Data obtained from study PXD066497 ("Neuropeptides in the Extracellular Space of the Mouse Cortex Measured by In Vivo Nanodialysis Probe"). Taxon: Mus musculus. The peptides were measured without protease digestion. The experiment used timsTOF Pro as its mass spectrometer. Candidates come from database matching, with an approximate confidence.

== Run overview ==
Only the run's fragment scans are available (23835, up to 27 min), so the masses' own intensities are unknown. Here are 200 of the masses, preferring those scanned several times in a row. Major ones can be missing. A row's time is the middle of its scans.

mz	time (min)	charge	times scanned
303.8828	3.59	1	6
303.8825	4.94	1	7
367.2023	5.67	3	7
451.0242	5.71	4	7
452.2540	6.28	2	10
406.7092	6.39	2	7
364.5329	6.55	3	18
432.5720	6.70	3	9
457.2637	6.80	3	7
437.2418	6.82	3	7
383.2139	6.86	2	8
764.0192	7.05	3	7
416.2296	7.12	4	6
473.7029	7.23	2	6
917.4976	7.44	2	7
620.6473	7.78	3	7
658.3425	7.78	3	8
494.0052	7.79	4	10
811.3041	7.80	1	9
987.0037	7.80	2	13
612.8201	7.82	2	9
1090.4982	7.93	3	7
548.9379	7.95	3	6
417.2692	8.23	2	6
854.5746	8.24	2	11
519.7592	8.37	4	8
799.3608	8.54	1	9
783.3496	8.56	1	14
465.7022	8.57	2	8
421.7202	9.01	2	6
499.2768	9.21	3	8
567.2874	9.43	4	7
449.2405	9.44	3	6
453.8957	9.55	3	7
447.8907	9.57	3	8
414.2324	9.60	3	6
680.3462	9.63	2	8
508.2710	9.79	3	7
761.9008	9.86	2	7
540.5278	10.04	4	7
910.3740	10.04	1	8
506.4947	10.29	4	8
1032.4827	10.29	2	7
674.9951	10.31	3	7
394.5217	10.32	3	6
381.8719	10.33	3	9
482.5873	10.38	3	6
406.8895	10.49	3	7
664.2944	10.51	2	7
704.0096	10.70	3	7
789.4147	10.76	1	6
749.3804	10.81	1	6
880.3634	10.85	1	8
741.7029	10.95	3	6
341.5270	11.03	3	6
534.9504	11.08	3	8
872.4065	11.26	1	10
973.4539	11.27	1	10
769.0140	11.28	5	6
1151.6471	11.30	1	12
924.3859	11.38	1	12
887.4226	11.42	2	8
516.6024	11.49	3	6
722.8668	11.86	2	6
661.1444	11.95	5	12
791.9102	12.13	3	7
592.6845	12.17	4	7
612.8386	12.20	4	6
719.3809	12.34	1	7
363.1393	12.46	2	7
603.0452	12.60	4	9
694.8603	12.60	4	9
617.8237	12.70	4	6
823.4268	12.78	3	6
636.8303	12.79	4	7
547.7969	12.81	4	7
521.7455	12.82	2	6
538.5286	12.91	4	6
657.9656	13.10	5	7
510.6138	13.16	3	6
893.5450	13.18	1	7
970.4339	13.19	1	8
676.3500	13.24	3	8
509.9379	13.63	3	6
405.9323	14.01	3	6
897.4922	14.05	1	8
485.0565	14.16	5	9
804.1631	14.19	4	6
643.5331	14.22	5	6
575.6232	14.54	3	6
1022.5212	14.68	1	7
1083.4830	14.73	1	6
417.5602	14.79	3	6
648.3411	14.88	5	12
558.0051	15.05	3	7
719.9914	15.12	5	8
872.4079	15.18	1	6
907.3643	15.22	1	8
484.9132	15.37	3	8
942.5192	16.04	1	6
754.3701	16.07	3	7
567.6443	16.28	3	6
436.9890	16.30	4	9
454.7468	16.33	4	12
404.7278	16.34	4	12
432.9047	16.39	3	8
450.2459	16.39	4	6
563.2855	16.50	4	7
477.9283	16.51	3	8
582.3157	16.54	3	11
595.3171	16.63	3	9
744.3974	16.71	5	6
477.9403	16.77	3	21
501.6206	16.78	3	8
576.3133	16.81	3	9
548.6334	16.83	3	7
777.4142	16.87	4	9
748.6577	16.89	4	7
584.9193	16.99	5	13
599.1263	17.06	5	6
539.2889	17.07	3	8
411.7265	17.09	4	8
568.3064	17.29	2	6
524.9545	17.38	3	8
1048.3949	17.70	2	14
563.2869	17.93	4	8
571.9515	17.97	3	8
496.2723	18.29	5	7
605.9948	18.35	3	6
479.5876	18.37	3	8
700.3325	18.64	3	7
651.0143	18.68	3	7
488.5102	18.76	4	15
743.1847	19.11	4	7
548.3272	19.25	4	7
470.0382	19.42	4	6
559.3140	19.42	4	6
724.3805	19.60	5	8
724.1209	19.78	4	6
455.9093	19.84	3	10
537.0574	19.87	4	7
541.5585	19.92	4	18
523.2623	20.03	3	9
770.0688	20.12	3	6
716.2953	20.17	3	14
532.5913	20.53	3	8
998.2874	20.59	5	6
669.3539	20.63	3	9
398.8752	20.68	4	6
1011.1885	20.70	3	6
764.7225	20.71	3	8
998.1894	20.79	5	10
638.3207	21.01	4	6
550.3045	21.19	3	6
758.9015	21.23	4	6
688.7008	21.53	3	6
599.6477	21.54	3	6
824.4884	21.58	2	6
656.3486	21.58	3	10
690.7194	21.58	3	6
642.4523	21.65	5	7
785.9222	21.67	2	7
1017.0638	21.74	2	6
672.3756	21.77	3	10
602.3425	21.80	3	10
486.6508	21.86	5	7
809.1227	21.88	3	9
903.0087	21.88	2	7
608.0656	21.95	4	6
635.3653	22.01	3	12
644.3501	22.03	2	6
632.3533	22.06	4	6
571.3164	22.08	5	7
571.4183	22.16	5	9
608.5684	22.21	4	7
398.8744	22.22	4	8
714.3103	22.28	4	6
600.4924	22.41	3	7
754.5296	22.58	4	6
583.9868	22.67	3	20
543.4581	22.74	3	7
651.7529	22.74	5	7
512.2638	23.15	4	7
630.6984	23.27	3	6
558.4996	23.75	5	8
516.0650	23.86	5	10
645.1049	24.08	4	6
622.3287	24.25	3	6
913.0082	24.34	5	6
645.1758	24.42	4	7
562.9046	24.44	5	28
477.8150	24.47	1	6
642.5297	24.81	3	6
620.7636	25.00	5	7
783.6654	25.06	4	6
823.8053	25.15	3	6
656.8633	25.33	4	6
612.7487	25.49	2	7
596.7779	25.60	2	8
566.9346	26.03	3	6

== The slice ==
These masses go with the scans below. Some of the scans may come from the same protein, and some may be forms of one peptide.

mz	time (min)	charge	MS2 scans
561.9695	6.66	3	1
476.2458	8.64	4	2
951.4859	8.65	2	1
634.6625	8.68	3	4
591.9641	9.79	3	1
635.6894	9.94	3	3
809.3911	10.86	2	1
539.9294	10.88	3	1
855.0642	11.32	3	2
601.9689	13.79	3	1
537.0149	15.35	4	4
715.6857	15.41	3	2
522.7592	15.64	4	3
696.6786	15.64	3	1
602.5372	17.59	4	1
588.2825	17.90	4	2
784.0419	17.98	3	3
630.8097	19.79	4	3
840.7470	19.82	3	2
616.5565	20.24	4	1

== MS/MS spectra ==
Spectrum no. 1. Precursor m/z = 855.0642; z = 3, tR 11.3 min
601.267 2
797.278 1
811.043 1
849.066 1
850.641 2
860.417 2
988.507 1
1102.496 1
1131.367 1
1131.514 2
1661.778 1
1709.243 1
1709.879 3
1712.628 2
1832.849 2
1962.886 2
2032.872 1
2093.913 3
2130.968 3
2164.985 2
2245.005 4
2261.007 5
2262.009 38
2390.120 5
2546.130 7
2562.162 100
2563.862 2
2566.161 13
Top hit: (ac)-MKPAMETAAEENTEQSQERKVN
Match probability: 90%
From: Neuronal membrane glycoprotein M6-b (Gpm6b, P35803)
Peak annotations: 601.267 -> internal-PAMETA, 849.066 -> precursor-H2O(3+), 988.507 -> y8, 1102.496 -> b10, 1131.514 -> y20(2+), 1661.778 -> y14, 1962.886 -> y17, 2093.913 -> y18, 2164.985 -> y19, 2245.005 -> y20-NH3, 2262.009 -> y20, 2390.120 -> y21

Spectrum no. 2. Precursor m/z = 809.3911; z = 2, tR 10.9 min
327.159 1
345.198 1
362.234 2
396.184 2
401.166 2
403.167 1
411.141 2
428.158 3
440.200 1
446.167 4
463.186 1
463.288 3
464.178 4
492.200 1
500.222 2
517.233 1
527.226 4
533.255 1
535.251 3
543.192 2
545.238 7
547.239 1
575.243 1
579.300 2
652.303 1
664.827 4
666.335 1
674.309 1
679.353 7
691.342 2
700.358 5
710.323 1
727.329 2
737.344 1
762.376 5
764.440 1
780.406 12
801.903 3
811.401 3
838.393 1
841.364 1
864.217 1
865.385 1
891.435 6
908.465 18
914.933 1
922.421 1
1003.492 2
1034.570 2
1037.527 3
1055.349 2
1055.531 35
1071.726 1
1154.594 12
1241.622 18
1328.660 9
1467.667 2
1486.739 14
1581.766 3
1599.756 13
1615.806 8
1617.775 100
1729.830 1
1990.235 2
Top hit: MSASSVFQTTDTKSK
Match probability: 99%
From: Short coiled-coil protein (Scoc, Q78YZ6)
Peak annotations: 362.234 -> y3, 446.167 -> b5-H2O, 463.288 -> y4, 464.178 -> b5, 545.238 -> b6-H2O, 664.827 -> y12(2+), 679.353 -> y6, 691.342 -> y13-H2O(2+), 700.358 -> y13(2+), 710.323 -> b7, 727.329 -> b14-H2O(2+), 780.406 -> y7, 838.393 -> b8, 891.435 -> y8-NH3, 908.465 -> y8, 1037.527 -> y9-H2O, 1055.531 -> y9, 1154.594 -> y10, 1241.622 -> y11, 1328.660 -> y12, 1486.739 -> y14, 1617.775 -> precursor

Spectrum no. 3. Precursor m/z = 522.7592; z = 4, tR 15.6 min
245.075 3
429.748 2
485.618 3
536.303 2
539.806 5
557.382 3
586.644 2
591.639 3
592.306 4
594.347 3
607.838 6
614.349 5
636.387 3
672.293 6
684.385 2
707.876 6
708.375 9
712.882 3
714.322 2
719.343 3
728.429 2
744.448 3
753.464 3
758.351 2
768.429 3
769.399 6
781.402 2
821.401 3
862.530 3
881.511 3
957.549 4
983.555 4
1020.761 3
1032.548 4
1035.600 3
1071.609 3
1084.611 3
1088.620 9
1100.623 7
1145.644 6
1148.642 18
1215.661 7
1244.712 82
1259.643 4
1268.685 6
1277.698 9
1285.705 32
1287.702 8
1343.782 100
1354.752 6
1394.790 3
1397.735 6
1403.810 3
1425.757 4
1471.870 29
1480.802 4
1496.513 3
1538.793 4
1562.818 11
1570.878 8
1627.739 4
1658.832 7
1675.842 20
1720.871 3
Top hit: DEAPNFEANTTIGRIRFH
Match probability: 99%
From: Peroxiredoxin-6 (Prdx6, O08709)
Peak annotations: 245.075 -> b2, 591.639 -> y15(3+), 607.838 -> y10(2+), 707.876 -> y12(2+), 708.375 -> y12(2+)+i, 728.429 -> y5, 768.429 -> y6-NH3, 781.402 -> y13(2+), 881.511 -> y7-NH3, 1100.623 -> y9, 1268.685 -> y11-NH3, 1285.705 -> y11, 1397.735 -> y12-NH3, 1658.832 -> y14-NH3, 1675.842 -> y14

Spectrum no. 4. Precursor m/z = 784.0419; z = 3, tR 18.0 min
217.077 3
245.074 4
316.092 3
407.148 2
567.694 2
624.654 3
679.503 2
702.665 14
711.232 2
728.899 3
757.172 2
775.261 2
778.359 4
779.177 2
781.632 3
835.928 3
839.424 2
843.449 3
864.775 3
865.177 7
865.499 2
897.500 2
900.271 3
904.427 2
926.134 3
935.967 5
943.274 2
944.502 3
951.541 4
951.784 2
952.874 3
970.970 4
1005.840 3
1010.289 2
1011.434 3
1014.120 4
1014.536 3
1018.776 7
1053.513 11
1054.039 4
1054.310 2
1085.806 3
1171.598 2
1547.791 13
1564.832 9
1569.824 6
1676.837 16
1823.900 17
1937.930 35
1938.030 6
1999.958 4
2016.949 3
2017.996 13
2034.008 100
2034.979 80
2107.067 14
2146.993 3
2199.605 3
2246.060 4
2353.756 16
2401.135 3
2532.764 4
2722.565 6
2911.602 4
Against scan 3, the neutral mass is about 262.10 Da heavier. Recurring here: that scan's b2. Moved by the same mass: that scan's y11 to 1547.791 (y13 here), y14 to 1937.930 (y16 here).
Top hit: DEAPNFEANTTIGRIRFHDF
Match probability: 90%
From: Peroxiredoxin-6 (Prdx6, O08709)
Peak annotations: 217.077 -> a2, 245.074 -> b2, 778.359 -> precursor-NH3(3+), 1053.513 -> y18(2+), 1547.791 -> y13, 1676.837 -> y14, 1823.900 -> y15, 1937.930 -> y16, 2016.949 -> y17-H2O, 2017.996 -> y17-NH3, 2034.979 -> y17

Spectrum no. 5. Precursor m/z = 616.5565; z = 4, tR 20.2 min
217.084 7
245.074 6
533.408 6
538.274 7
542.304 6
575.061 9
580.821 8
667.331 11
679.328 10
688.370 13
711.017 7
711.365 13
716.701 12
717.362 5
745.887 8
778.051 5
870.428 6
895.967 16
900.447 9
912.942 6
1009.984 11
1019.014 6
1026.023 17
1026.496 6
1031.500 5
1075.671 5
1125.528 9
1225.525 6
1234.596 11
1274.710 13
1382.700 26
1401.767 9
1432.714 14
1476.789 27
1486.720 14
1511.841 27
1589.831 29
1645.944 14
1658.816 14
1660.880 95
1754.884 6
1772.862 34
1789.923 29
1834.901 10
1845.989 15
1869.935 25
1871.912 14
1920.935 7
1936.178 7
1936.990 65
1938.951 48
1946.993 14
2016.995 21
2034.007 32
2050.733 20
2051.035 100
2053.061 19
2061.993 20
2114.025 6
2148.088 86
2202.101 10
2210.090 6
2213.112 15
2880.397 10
Compared with scan 4, this peptide measures about 113.09 Da heavier. Shared peaks include that scan's b2. Shifted by that mass: that scan's y13 to 1660.880 (y14 here), y14 to 1789.923 (y15 here), y15 to 1936.990 (y16 here), y16 to 2051.035 (y17 here), y17 to 2148.088 (y18 here).
Top hit: DEAPNFEANTTIGRIRFHDFL
Match probability: 90%
From: Peroxiredoxin-6 (Prdx6, O08709)
Peak annotations: 217.084 -> a2, 245.074 -> b2, 580.821 -> y9(2+), 716.701 -> y18(3+), 1026.023 -> y17(2+), 1026.496 -> b18-H2O(2+), 1589.831 -> y13, 1660.880 -> y14, 1789.923 -> y15, 1936.990 -> y16, 2034.007 -> y17-NH3, 2051.035 -> y17, 2148.088 -> y18, 2202.101 -> y19-NH3

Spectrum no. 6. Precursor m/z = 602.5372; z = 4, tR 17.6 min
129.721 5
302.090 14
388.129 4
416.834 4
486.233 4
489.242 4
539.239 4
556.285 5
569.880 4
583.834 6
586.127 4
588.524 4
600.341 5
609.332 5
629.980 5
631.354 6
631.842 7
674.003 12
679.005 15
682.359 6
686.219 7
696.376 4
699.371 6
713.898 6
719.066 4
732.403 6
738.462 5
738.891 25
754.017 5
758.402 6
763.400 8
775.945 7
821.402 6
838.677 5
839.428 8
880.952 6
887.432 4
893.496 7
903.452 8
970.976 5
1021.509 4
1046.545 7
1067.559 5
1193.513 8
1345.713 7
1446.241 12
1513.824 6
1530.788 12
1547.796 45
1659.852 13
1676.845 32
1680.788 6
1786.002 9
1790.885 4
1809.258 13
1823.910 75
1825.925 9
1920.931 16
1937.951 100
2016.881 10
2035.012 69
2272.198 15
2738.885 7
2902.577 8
Compared with scan 4, this peptide measures about 57.02 Da heavier. Recurring here: scan 4's y13, y14, y15, y16 and y17.
Top hit: GDEAPNFEANTTIGRIRFHDF
Match probability: 90%
From: Peroxiredoxin-6 (Prdx6, O08709)
Peak annotations: 679.005 -> y17(3+), 738.891 -> y12(2+), 903.452 -> y15-H2O(2+), 1345.713 -> y11-NH3, 1530.788 -> y13-NH3, 1547.796 -> y13, 1676.845 -> y14, 1823.910 -> y15, 1920.931 -> y16-NH3, 1937.951 -> y16, 2035.012 -> y17

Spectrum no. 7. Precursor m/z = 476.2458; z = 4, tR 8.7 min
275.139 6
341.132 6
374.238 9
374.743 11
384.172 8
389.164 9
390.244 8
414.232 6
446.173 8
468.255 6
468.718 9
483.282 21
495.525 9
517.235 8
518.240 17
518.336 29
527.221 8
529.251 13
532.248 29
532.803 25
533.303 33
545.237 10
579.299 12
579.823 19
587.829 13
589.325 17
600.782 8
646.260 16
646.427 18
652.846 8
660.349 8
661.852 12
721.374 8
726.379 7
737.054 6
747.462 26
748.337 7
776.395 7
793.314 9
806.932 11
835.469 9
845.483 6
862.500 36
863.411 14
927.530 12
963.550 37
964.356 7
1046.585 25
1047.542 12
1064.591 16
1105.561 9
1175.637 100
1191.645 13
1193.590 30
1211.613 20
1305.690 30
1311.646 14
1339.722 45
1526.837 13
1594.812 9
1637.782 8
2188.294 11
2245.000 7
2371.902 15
Relative to scan 2, the neutral mass is about 284.19 Da heavier. Moved by the same mass, divided by the ion's charge: scan 2's y3 to 646.427 (y5 here), y6 to 963.550 (y8 here), y7 to 1064.591 (y9 here), y9 to 1339.722 (y11 here), y12(2+) to 806.932 (y14(2+) here).
Top hit: MSASSVFQTTDTKSKRK
Match probability: 99%
From: Short coiled-coil protein (Scoc, Q78YZ6)
Peak annotations: 374.238 -> y6(2+), 446.173 -> b5-H2O, 518.336 -> y4, 532.803 -> y9(2+), 545.237 -> b6-H2O, 587.829 -> y10-H2O(2+), 646.427 -> y5, 661.852 -> y11-NH3(2+), 806.932 -> y14(2+), 845.483 -> y7-NH3, 862.500 -> y7, 963.550 -> y8, 1046.585 -> y9-H2O, 1064.591 -> y9, 1175.637 -> y10-NH3, 1339.722 -> y11, 1594.812 -> y14-H2O

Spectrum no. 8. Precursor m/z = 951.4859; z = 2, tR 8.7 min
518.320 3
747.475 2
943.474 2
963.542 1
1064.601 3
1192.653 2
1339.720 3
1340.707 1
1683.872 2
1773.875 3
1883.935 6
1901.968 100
The same neutral mass as scan 7, in a different charge state and at about the same time. The peaks in common include that scan's y8, y9 and y11.
Top hit: MSASSVFQTTDTKSKRK
Match probability: 90%
From: Short coiled-coil protein (Scoc, Q78YZ6)
Peak annotations: 747.475 -> y6, 963.542 -> y8, 1064.601 -> y9, 1192.653 -> y10, 1339.720 -> y11, 1683.872 -> y15

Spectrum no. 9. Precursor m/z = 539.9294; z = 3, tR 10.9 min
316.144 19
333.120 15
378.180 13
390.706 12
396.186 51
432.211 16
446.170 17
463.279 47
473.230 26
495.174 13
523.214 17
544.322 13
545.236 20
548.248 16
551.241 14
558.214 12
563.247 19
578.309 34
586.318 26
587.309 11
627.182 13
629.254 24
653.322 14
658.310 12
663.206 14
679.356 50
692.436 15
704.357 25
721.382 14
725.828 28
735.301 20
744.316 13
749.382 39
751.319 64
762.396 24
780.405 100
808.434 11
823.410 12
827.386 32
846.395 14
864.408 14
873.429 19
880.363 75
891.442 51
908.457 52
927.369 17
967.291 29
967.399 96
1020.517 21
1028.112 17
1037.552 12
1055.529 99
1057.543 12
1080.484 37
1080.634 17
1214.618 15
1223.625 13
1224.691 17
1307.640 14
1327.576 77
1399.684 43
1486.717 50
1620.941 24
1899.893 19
The same neutral mass as scan 2, at another charge and at about the same time. Recurring here: scan 2's y4, y6, y7, y8, y9 and y14.
Top hit: MSASSVFQTTDTKSK
Match probability: 99%
From: Short coiled-coil protein (Scoc, Q78YZ6)
Peak annotations: 390.706 -> y7(2+), 446.170 -> b5-H2O, 463.279 -> y4, 545.236 -> b6-H2O, 563.247 -> b6, 578.309 -> y5, 679.356 -> y6, 762.396 -> y7-H2O, 780.405 -> y7, 891.442 -> y8-NH3, 908.457 -> y8, 1055.529 -> y9, 1223.625 -> y11-H2O, 1399.684 -> y13, 1486.717 -> y14

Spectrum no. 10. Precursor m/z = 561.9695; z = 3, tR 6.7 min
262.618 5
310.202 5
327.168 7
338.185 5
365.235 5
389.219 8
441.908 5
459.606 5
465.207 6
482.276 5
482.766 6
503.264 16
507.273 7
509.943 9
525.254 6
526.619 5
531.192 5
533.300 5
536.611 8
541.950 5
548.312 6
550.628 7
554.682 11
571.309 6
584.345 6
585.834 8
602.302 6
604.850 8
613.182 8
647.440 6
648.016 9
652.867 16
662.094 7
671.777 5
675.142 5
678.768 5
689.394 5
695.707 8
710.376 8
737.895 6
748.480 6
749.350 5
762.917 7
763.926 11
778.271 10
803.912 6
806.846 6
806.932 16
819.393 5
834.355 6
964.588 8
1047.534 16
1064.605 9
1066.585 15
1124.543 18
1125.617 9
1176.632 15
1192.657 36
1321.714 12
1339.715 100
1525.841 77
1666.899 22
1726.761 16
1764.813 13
Relative to scan 7, the neutral mass is about 218.07 Da lighter. The peaks in common include scan 7's y9, y11 and y14(2+).
Top hit: ASSVFQTTDTKSKRK
Match probability: 90%
From: Short coiled-coil protein (Scoc, Q78YZ6)
Peak annotations: 327.168 -> b4-H2O, 365.235 -> y6-H2O(2+), 482.276 -> y8(2+), 602.302 -> b6-H2O, 806.932 -> y14(2+), 1064.605 -> y9, 1192.657 -> y10, 1321.714 -> y11-H2O, 1339.715 -> y11, 1525.841 -> y13

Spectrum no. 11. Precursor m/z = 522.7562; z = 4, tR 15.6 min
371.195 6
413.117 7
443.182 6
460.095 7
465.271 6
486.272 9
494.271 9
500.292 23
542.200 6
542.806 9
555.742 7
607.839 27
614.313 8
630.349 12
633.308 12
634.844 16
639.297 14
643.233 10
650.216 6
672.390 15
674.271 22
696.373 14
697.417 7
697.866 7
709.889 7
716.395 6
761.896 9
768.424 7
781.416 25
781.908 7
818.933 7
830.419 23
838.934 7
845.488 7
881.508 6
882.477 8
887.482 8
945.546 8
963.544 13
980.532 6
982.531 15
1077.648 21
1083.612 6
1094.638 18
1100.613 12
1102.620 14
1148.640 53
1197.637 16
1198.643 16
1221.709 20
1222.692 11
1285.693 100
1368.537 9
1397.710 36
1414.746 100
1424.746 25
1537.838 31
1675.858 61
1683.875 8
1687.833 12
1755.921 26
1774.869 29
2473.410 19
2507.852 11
The same precursor as scan 3 and at about the same time. Recurring here: scan 3's y9, y10(2+), y11, y13(2+) and y14.
Top hit: DEAPNFEANTTIGRIRFH
Match probability: 90%
From: Peroxiredoxin-6 (Prdx6, O08709)
Peak annotations: 500.292 -> y8(2+), 607.839 -> y10(2+), 634.844 -> y11-NH3(2+), 674.271 -> b6, 768.424 -> y6-NH3, 781.416 -> y13(2+), 881.508 -> y7-NH3, 1083.612 -> y9-NH3, 1100.613 -> y9, 1197.637 -> y10-NH3, 1198.643 -> y10-NH3+i, 1285.693 -> y11, 1397.710 -> y12-NH3, 1414.746 -> y12, 1675.858 -> y14

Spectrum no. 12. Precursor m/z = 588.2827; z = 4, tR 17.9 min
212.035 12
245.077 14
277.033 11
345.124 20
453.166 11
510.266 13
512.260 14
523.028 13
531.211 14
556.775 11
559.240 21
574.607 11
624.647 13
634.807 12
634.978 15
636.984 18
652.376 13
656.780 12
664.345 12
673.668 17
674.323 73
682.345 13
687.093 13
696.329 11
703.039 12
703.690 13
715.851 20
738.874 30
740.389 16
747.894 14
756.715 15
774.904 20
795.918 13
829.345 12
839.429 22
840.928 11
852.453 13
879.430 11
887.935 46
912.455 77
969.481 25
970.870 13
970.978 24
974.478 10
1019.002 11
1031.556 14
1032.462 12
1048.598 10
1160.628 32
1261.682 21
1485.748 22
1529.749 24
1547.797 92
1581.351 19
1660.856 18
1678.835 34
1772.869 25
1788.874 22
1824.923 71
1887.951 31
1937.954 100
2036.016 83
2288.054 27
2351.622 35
The same neutral mass as scan 4, at another charge and at about the same time. Shared peaks include scan 4's b2, y13 and y16.
Top hit: DEAPNFEANTTIGRIRFHDF
Match probability: 90%
From: Peroxiredoxin-6 (Prdx6, O08709)
Peak annotations: 245.077 -> b2, 912.455 -> y15(2+), 969.481 -> y16(2+), 1160.628 -> y9, 1261.682 -> y10, 1547.797 -> y13, 1937.954 -> y16

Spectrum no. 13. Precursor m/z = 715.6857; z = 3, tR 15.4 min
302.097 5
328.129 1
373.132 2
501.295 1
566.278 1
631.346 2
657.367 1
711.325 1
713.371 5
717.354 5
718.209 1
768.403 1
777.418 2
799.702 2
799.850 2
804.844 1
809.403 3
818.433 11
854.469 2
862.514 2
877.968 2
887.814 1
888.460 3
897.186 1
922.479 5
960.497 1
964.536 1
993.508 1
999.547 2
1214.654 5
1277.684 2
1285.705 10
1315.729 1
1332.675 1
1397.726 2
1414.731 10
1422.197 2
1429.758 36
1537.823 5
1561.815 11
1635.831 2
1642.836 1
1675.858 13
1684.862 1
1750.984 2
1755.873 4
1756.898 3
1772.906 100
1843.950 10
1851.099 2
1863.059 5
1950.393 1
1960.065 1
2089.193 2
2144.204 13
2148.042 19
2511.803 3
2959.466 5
Relative to scan 3, the neutral mass is about 57.03 Da heavier. The peaks in common include that scan's y11 and y14. Shifted by that mass: that scan's b2 to 302.097 (b3 here).
Top hit: GDEAPNFEANTTIGRIRFH
Match probability: 90%
From: Peroxiredoxin-6 (Prdx6, O08709)
Peak annotations: 302.097 -> b3, 373.132 -> b4, 922.479 -> y16(2+), 1214.654 -> y10, 1285.705 -> y11, 1397.726 -> y12-NH3, 1414.731 -> y12, 1561.815 -> y13, 1675.858 -> y14, 1755.873 -> y15-NH3, 1772.906 -> y15, 1843.950 -> y16

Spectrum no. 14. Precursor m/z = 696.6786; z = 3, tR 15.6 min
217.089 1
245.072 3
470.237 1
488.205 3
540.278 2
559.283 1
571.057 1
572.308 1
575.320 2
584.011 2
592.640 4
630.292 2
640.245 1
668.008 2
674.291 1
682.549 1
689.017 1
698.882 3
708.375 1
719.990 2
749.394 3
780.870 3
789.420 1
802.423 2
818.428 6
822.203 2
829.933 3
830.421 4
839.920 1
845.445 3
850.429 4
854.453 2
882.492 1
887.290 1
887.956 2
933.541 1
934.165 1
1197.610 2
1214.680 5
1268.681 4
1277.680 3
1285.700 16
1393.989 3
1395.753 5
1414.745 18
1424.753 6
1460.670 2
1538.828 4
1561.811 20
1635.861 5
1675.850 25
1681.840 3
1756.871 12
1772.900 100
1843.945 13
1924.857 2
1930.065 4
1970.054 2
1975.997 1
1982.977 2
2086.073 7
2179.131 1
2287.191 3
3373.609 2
The same neutral mass as scan 3, at another charge and at about the same time. Recurring here: scan 3's b2, y11 and y14.
Top hit: DEAPNFEANTTIGRIRFH
Match probability: 90%
From: Peroxiredoxin-6 (Prdx6, O08709)
Peak annotations: 245.072 -> b2, 1214.680 -> y10, 1268.681 -> y11-NH3, 1285.700 -> y11, 1414.745 -> y12, 1561.811 -> y13, 1675.850 -> y14, 1772.900 -> y15, 1843.945 -> y16

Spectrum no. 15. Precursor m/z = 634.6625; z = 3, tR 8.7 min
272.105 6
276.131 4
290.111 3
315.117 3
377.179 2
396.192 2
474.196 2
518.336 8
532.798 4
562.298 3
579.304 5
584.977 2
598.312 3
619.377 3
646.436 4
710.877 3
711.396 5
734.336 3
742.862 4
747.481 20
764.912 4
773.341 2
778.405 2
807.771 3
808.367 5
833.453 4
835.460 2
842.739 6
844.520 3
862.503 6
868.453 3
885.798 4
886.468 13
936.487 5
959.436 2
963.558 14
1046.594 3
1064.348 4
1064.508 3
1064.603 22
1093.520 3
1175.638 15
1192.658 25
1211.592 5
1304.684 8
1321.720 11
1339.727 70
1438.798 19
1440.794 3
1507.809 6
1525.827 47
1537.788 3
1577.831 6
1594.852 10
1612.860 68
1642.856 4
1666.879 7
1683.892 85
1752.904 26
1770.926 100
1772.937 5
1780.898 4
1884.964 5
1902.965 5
The same neutral mass as scan 8, in a different charge state and at about the same time. Recurring here: that scan's y6, y8, y9, y10, y11 and y15.
Top hit: MSASSVFQTTDTKSKRK
Match probability: 99%
From: Short coiled-coil protein (Scoc, Q78YZ6)
Peak annotations: 272.105 -> b3-H2O, 276.131 -> internal-FQ, 377.179 -> internal-FQT, 518.336 -> y4, 532.798 -> y9(2+), 646.436 -> y5, 711.396 -> y12-NH3(2+), 747.481 -> y6, 833.453 -> y15-H2O(2+), 862.503 -> y7, 963.558 -> y8, 1046.594 -> y9-H2O, 1064.603 -> y9, 1175.638 -> y10-NH3, 1192.658 -> y10, 1321.720 -> y11-H2O, 1339.727 -> y11, 1438.798 -> y12, 1507.809 -> y13-H2O, 1525.827 -> y13, 1594.852 -> y14-H2O, 1612.860 -> y14, 1666.879 -> y15-NH3, 1683.892 -> y15, 1752.904 -> y16-H2O, 1770.926 -> y16

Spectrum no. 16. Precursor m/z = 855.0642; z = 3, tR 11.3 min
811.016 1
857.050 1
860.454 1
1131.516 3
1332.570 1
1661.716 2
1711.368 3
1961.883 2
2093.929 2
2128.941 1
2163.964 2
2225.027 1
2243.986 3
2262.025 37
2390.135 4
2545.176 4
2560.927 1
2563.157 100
The same precursor as scan 1 and at about the same time. Recurring here: scan 1's y18, y20, y20(2+) and y21.
Top hit: (ac)-MKPAMETAAEENTEQSQERKVN
Match probability: 60%
From: Neuronal membrane glycoprotein M6-b (Gpm6b, P35803), if the peptide is right
Peak annotations: 860.454 -> y7, 1131.516 -> y20(2+), 2093.929 -> y18, 2243.986 -> y20-H2O, 2262.025 -> y20, 2390.135 -> y21, 2563.157 -> precursor

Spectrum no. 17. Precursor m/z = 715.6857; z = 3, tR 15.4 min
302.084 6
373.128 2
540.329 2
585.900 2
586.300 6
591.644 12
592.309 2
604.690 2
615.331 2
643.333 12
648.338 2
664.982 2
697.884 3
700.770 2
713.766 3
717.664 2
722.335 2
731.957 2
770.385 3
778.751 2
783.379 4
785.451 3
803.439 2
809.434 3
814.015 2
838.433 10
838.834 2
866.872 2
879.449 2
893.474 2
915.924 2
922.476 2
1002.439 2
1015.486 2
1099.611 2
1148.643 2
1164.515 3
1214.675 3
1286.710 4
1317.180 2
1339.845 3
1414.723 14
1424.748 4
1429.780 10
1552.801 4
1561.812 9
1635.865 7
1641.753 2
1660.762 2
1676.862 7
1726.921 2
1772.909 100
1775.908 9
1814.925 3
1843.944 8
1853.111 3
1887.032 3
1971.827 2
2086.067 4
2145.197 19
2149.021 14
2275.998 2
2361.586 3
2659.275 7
The same precursor as scan 13 and at about the same time. The peaks in common include scan 13's y10, y13, y15, y16 and y16(2+).
Top hit: GDEAPNFEANTTIGRIRFH
Match probability: 90%
From: Peroxiredoxin-6 (Prdx6, O08709)
Peak annotations: 785.451 -> y6, 838.433 -> y14(2+), 922.476 -> y16(2+), 1214.675 -> y10, 1561.812 -> y13, 1772.909 -> y15, 1843.944 -> y16

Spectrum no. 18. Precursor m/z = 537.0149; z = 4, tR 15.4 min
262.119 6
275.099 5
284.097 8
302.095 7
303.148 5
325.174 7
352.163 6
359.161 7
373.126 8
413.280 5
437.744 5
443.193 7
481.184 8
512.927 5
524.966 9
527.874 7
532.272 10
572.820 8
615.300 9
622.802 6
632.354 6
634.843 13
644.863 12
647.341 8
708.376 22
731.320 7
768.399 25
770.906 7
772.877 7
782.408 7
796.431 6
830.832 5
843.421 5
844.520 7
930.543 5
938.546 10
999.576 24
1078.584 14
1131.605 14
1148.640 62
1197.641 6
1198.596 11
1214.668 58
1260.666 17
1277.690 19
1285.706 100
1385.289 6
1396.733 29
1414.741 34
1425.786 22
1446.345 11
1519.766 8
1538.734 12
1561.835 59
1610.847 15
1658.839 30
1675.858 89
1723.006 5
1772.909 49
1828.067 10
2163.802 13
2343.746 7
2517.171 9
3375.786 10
The same neutral mass as scan 13, in a different charge state and at about the same time. Recurring here: scan 13's b3, b4, y10, y11, y12, y13, y14 and y15.
Top hit: GDEAPNFEANTTIGRIRFH
Match probability: 99%
From: Peroxiredoxin-6 (Prdx6, O08709)
Peak annotations: 262.119 -> internal-NF, 302.095 -> b3, 303.148 -> y2, 373.126 -> b4, 634.843 -> y11-NH3(2+), 999.576 -> y8, 1197.641 -> y10-NH3, 1214.668 -> y10, 1285.706 -> y11, 1396.733 -> y12-H2O, 1414.741 -> y12, 1561.835 -> y13, 1658.839 -> y14-NH3, 1675.858 -> y14, 1772.909 -> y15

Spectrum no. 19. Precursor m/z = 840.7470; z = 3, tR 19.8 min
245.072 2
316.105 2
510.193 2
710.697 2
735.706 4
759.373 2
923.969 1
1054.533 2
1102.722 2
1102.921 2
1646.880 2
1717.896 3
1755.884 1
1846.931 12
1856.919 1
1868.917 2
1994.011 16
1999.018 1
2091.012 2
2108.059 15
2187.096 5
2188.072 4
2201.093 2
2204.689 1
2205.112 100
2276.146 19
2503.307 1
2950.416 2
Against scan 5, this peptide measures about 57.02 Da heavier. Shared peaks include that scan's b2. Shifted by that mass: that scan's y13 to 1646.880 (y14 here), y14 to 1717.896 (y15 here), y15 to 1846.931 (y16 here), y16 to 1994.011 (y17 here), y17 to 2108.059 (y18 here).
Top hit: DEAPNFEANTTIGRIRFHDFLG
Match probability: 90%
From: Peroxiredoxin-6 (Prdx6, O08709)
Peak annotations: 245.072 -> b2, 735.706 -> y19(3+), 923.969 -> y16(2+), 1054.533 -> y18(2+), 1646.880 -> y14, 1717.896 -> y15, 1846.931 -> y16, 1994.011 -> y17, 2091.012 -> y18-NH3, 2108.059 -> y18, 2187.096 -> y19-H2O, 2188.072 -> y19-NH3, 2205.112 -> y19, 2276.146 -> y20

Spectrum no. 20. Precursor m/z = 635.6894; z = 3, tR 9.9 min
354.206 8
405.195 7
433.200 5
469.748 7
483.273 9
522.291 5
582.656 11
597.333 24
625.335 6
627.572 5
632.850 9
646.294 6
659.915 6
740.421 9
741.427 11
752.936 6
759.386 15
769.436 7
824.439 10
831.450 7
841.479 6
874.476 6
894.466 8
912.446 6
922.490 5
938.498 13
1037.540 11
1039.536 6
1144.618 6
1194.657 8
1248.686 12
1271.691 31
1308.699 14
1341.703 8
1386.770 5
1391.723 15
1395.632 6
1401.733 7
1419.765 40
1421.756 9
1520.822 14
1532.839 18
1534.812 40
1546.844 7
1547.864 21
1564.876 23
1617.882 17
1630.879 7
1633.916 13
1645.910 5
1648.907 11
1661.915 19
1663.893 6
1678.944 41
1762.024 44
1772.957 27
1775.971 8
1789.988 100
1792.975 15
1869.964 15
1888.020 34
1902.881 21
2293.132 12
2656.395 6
Top hit: KELPSGKKYLRYTPQP
Match probability: 90%
From: Peroxiredoxin-6 (Prdx6, O08709)
Peak annotations: 354.206 -> b3-NH3, 740.421 -> b7, 874.476 -> y7, 1037.540 -> y8, 1419.765 -> y12-H2O, 1534.812 -> y13, 1546.844 -> b13-H2O, 1547.864 -> b13-NH3, 1564.876 -> b13, 1630.879 -> y14-NH3, 1661.915 -> b14, 1772.957 -> b15-NH3, 1789.988 -> b15

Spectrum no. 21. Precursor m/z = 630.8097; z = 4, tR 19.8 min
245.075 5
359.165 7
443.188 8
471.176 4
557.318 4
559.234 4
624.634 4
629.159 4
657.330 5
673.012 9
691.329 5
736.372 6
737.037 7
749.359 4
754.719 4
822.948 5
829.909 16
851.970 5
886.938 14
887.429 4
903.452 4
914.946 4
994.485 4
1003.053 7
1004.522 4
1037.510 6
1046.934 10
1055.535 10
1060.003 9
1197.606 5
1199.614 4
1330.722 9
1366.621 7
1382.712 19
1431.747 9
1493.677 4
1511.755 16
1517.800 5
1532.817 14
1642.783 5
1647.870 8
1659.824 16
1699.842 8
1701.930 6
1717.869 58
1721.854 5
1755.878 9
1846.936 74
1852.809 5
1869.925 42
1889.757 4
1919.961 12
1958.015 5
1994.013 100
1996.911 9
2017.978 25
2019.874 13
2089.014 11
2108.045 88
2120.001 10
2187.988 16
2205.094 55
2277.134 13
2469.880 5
The same neutral mass as scan 19, at another charge and at about the same time. Recurring here: that scan's b2, y16, y17, y18 and y19.
Top hit: DEAPNFEANTTIGRIRFHDFLG
Match probability: 90%
From: Peroxiredoxin-6 (Prdx6, O08709)
Peak annotations: 245.075 -> b2, 359.165 -> y6-H2O(2+), 1004.522 -> y8, 1330.722 -> y11, 1532.817 -> y13, 1846.936 -> y16, 1994.013 -> y17, 2108.045 -> y18, 2205.094 -> y19

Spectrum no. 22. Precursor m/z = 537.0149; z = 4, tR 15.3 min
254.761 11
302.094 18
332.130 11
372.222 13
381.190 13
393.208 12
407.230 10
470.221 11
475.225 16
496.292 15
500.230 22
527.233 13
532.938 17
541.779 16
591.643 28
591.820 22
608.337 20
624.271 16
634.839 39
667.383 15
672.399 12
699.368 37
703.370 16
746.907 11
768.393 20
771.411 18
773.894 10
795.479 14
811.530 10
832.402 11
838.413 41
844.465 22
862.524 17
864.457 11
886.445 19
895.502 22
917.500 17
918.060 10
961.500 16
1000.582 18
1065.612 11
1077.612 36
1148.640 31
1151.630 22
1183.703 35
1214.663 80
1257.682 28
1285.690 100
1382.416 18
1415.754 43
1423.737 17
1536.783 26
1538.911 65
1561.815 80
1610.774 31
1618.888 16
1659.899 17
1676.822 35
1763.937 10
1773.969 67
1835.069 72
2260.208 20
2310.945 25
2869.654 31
The same precursor as scan 18 and at about the same time. Recurring here: that scan's b3, y10, y11 and y13.
Top hit: GDEAPNFEANTTIGRIRFH
Match probability: 90%
From: Peroxiredoxin-6 (Prdx6, O08709)
Peak annotations: 302.094 -> b3, 591.643 -> y15(3+), 634.839 -> y11-NH3(2+), 699.368 -> y12-NH3(2+), 838.413 -> y14(2+), 1214.663 -> y10, 1285.690 -> y11, 1561.815 -> y13

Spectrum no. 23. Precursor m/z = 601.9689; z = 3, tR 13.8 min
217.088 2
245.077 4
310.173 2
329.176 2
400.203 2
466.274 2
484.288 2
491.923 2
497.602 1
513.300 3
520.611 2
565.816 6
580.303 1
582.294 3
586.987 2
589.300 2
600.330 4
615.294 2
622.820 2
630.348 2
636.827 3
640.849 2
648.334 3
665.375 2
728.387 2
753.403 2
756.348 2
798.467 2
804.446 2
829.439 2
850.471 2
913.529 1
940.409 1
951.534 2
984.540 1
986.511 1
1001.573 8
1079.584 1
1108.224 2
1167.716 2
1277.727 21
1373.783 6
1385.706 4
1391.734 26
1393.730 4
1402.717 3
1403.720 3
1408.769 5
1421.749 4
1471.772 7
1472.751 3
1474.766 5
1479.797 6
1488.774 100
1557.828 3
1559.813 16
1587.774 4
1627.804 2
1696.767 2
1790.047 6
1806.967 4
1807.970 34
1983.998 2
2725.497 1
Relative to scan 3, this peptide measures about 284.12 Da lighter. Recurring here: that scan's b2. Moved by the same mass, divided by the ion's charge: that scan's y11 to 1001.573 (y9 here), y12(2+) to 565.816 (y10(2+) here), y14 to 1391.734 (y12 here).
Top hit: DEAPNFEANTTIGRIR
Match probability: 90%
From: Peroxiredoxin-6 (Prdx6, O08709)
Peak annotations: 245.077 -> b2, 484.288 -> y4-NH3, 520.611 -> y14(3+), 565.816 -> y10(2+), 630.348 -> y11-H2O(2+), 913.529 -> y8-NH3, 984.540 -> y9-NH3, 1001.573 -> y9, 1391.734 -> y12, 1471.772 -> y13-NH3, 1488.774 -> y13, 1559.813 -> y14

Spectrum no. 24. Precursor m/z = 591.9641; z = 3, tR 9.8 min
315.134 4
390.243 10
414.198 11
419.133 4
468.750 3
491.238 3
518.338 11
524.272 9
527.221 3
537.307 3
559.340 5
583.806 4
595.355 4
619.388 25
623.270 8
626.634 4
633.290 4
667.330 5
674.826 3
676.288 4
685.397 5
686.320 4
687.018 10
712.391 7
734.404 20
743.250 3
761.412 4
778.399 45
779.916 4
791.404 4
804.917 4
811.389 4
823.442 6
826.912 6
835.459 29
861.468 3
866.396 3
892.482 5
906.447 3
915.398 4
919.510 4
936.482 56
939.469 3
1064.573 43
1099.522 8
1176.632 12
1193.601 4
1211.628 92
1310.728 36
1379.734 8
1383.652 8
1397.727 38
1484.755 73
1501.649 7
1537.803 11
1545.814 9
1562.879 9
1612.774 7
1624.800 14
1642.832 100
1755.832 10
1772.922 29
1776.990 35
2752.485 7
Compared with scan 7, this peptide measures about 128.08 Da lighter. Moved by the same mass, divided by the ion's charge: scan 7's y4 to 390.243 (y3 here), y5 to 518.338 (y4 here), y7 to 734.404 (y6 here), y8 to 835.459 (y7 here), y9(2+) to 468.750 (y8(2+) here).
Top hit: MSASSVFQTTDTKSKR
Match probability: 99%
From: Short coiled-coil protein (Scoc, Q78YZ6)
Peak annotations: 390.243 -> y3, 468.750 -> y8(2+), 518.338 -> y4, 524.272 -> y9-NH3(2+), 619.388 -> y5, 734.404 -> y6, 778.399 -> y14(2+), 835.459 -> y7, 1064.573 -> y9, 1193.601 -> y10-H2O, 1211.628 -> y10, 1379.734 -> y12-H2O, 1397.727 -> y12, 1484.755 -> y13, 1537.803 -> y14-H2O, 1624.800 -> y15-H2O, 1642.832 -> y15

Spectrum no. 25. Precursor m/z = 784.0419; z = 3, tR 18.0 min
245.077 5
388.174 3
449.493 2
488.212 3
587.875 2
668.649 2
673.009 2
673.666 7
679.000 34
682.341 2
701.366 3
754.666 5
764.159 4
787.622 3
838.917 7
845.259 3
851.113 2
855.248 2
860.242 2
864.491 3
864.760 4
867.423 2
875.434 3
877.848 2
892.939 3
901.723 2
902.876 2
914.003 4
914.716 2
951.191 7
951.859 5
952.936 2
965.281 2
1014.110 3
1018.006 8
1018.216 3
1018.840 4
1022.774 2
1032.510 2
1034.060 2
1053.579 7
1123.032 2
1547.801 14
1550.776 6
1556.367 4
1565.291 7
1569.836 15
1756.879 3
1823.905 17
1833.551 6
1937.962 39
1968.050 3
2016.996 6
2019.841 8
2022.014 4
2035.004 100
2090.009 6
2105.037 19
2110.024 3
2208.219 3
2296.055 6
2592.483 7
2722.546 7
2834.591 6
The same precursor as scan 4 and at about the same time. Recurring here: that scan's b2, y13, y15, y16 and y17.
Top hit: DEAPNFEANTTIGRIRFHDF
Match probability: 90%
From: Peroxiredoxin-6 (Prdx6, O08709)
Peak annotations: 245.077 -> b2, 488.212 -> internal-PNFE, 838.917 -> y14(2+), 1018.006 -> y17(2+), 1547.801 -> y13, 1823.905 -> y15, 1937.962 -> y16, 2016.996 -> y17-H2O, 2035.004 -> y17

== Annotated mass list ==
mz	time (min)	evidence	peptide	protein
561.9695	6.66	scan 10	ASSVFQTTDTKSKRK	Scoc
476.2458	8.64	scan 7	MSASSVFQTTDTKSKRK	Scoc
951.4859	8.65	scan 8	MSASSVFQTTDTKSKRK	Scoc
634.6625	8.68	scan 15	MSASSVFQTTDTKSKRK	Scoc
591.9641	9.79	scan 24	MSASSVFQTTDTKSKR	Scoc
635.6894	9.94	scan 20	KELPSGKKYLRYTPQP	Prdx6
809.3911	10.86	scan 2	MSASSVFQTTDTKSK	Scoc
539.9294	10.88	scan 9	MSASSVFQTTDTKSK	Scoc
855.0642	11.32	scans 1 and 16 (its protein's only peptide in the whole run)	(ac)-MKPAMETAAEENTEQSQERKVN	Gpm6b (rests on one peptide)
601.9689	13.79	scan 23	DEAPNFEANTTIGRIR	Prdx6
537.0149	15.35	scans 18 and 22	GDEAPNFEANTTIGRIRFH	Prdx6
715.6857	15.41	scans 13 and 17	GDEAPNFEANTTIGRIRFH	Prdx6
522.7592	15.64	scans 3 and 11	DEAPNFEANTTIGRIRFH	Prdx6
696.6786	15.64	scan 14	DEAPNFEANTTIGRIRFH	Prdx6
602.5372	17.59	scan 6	GDEAPNFEANTTIGRIRFHDF	Prdx6
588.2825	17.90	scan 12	DEAPNFEANTTIGRIRFHDF	Prdx6
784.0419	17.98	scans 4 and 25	DEAPNFEANTTIGRIRFHDF	Prdx6
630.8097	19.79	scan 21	DEAPNFEANTTIGRIRFHDFLG	Prdx6
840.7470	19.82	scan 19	DEAPNFEANTTIGRIRFHDFLG	Prdx6
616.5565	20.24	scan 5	DEAPNFEANTTIGRIRFHDFL	Prdx6

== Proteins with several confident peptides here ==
- Scans 2, 7, 8, 9, 10, 15 and 24: 4 peptides of Short coiled-coil protein (Scoc, Q78YZ6). These scans cover residues 109-125 of its 125 residues.
- Scans 3, 4, 5, 6, 11, 12, 13, 14, 17, 18, 19, 20, 21, 22, 23 and 25: 8 peptides of Peroxiredoxin-6 (Prdx6, O08709). These scans cover residues 8-30 and 209-224 of its 224 residues.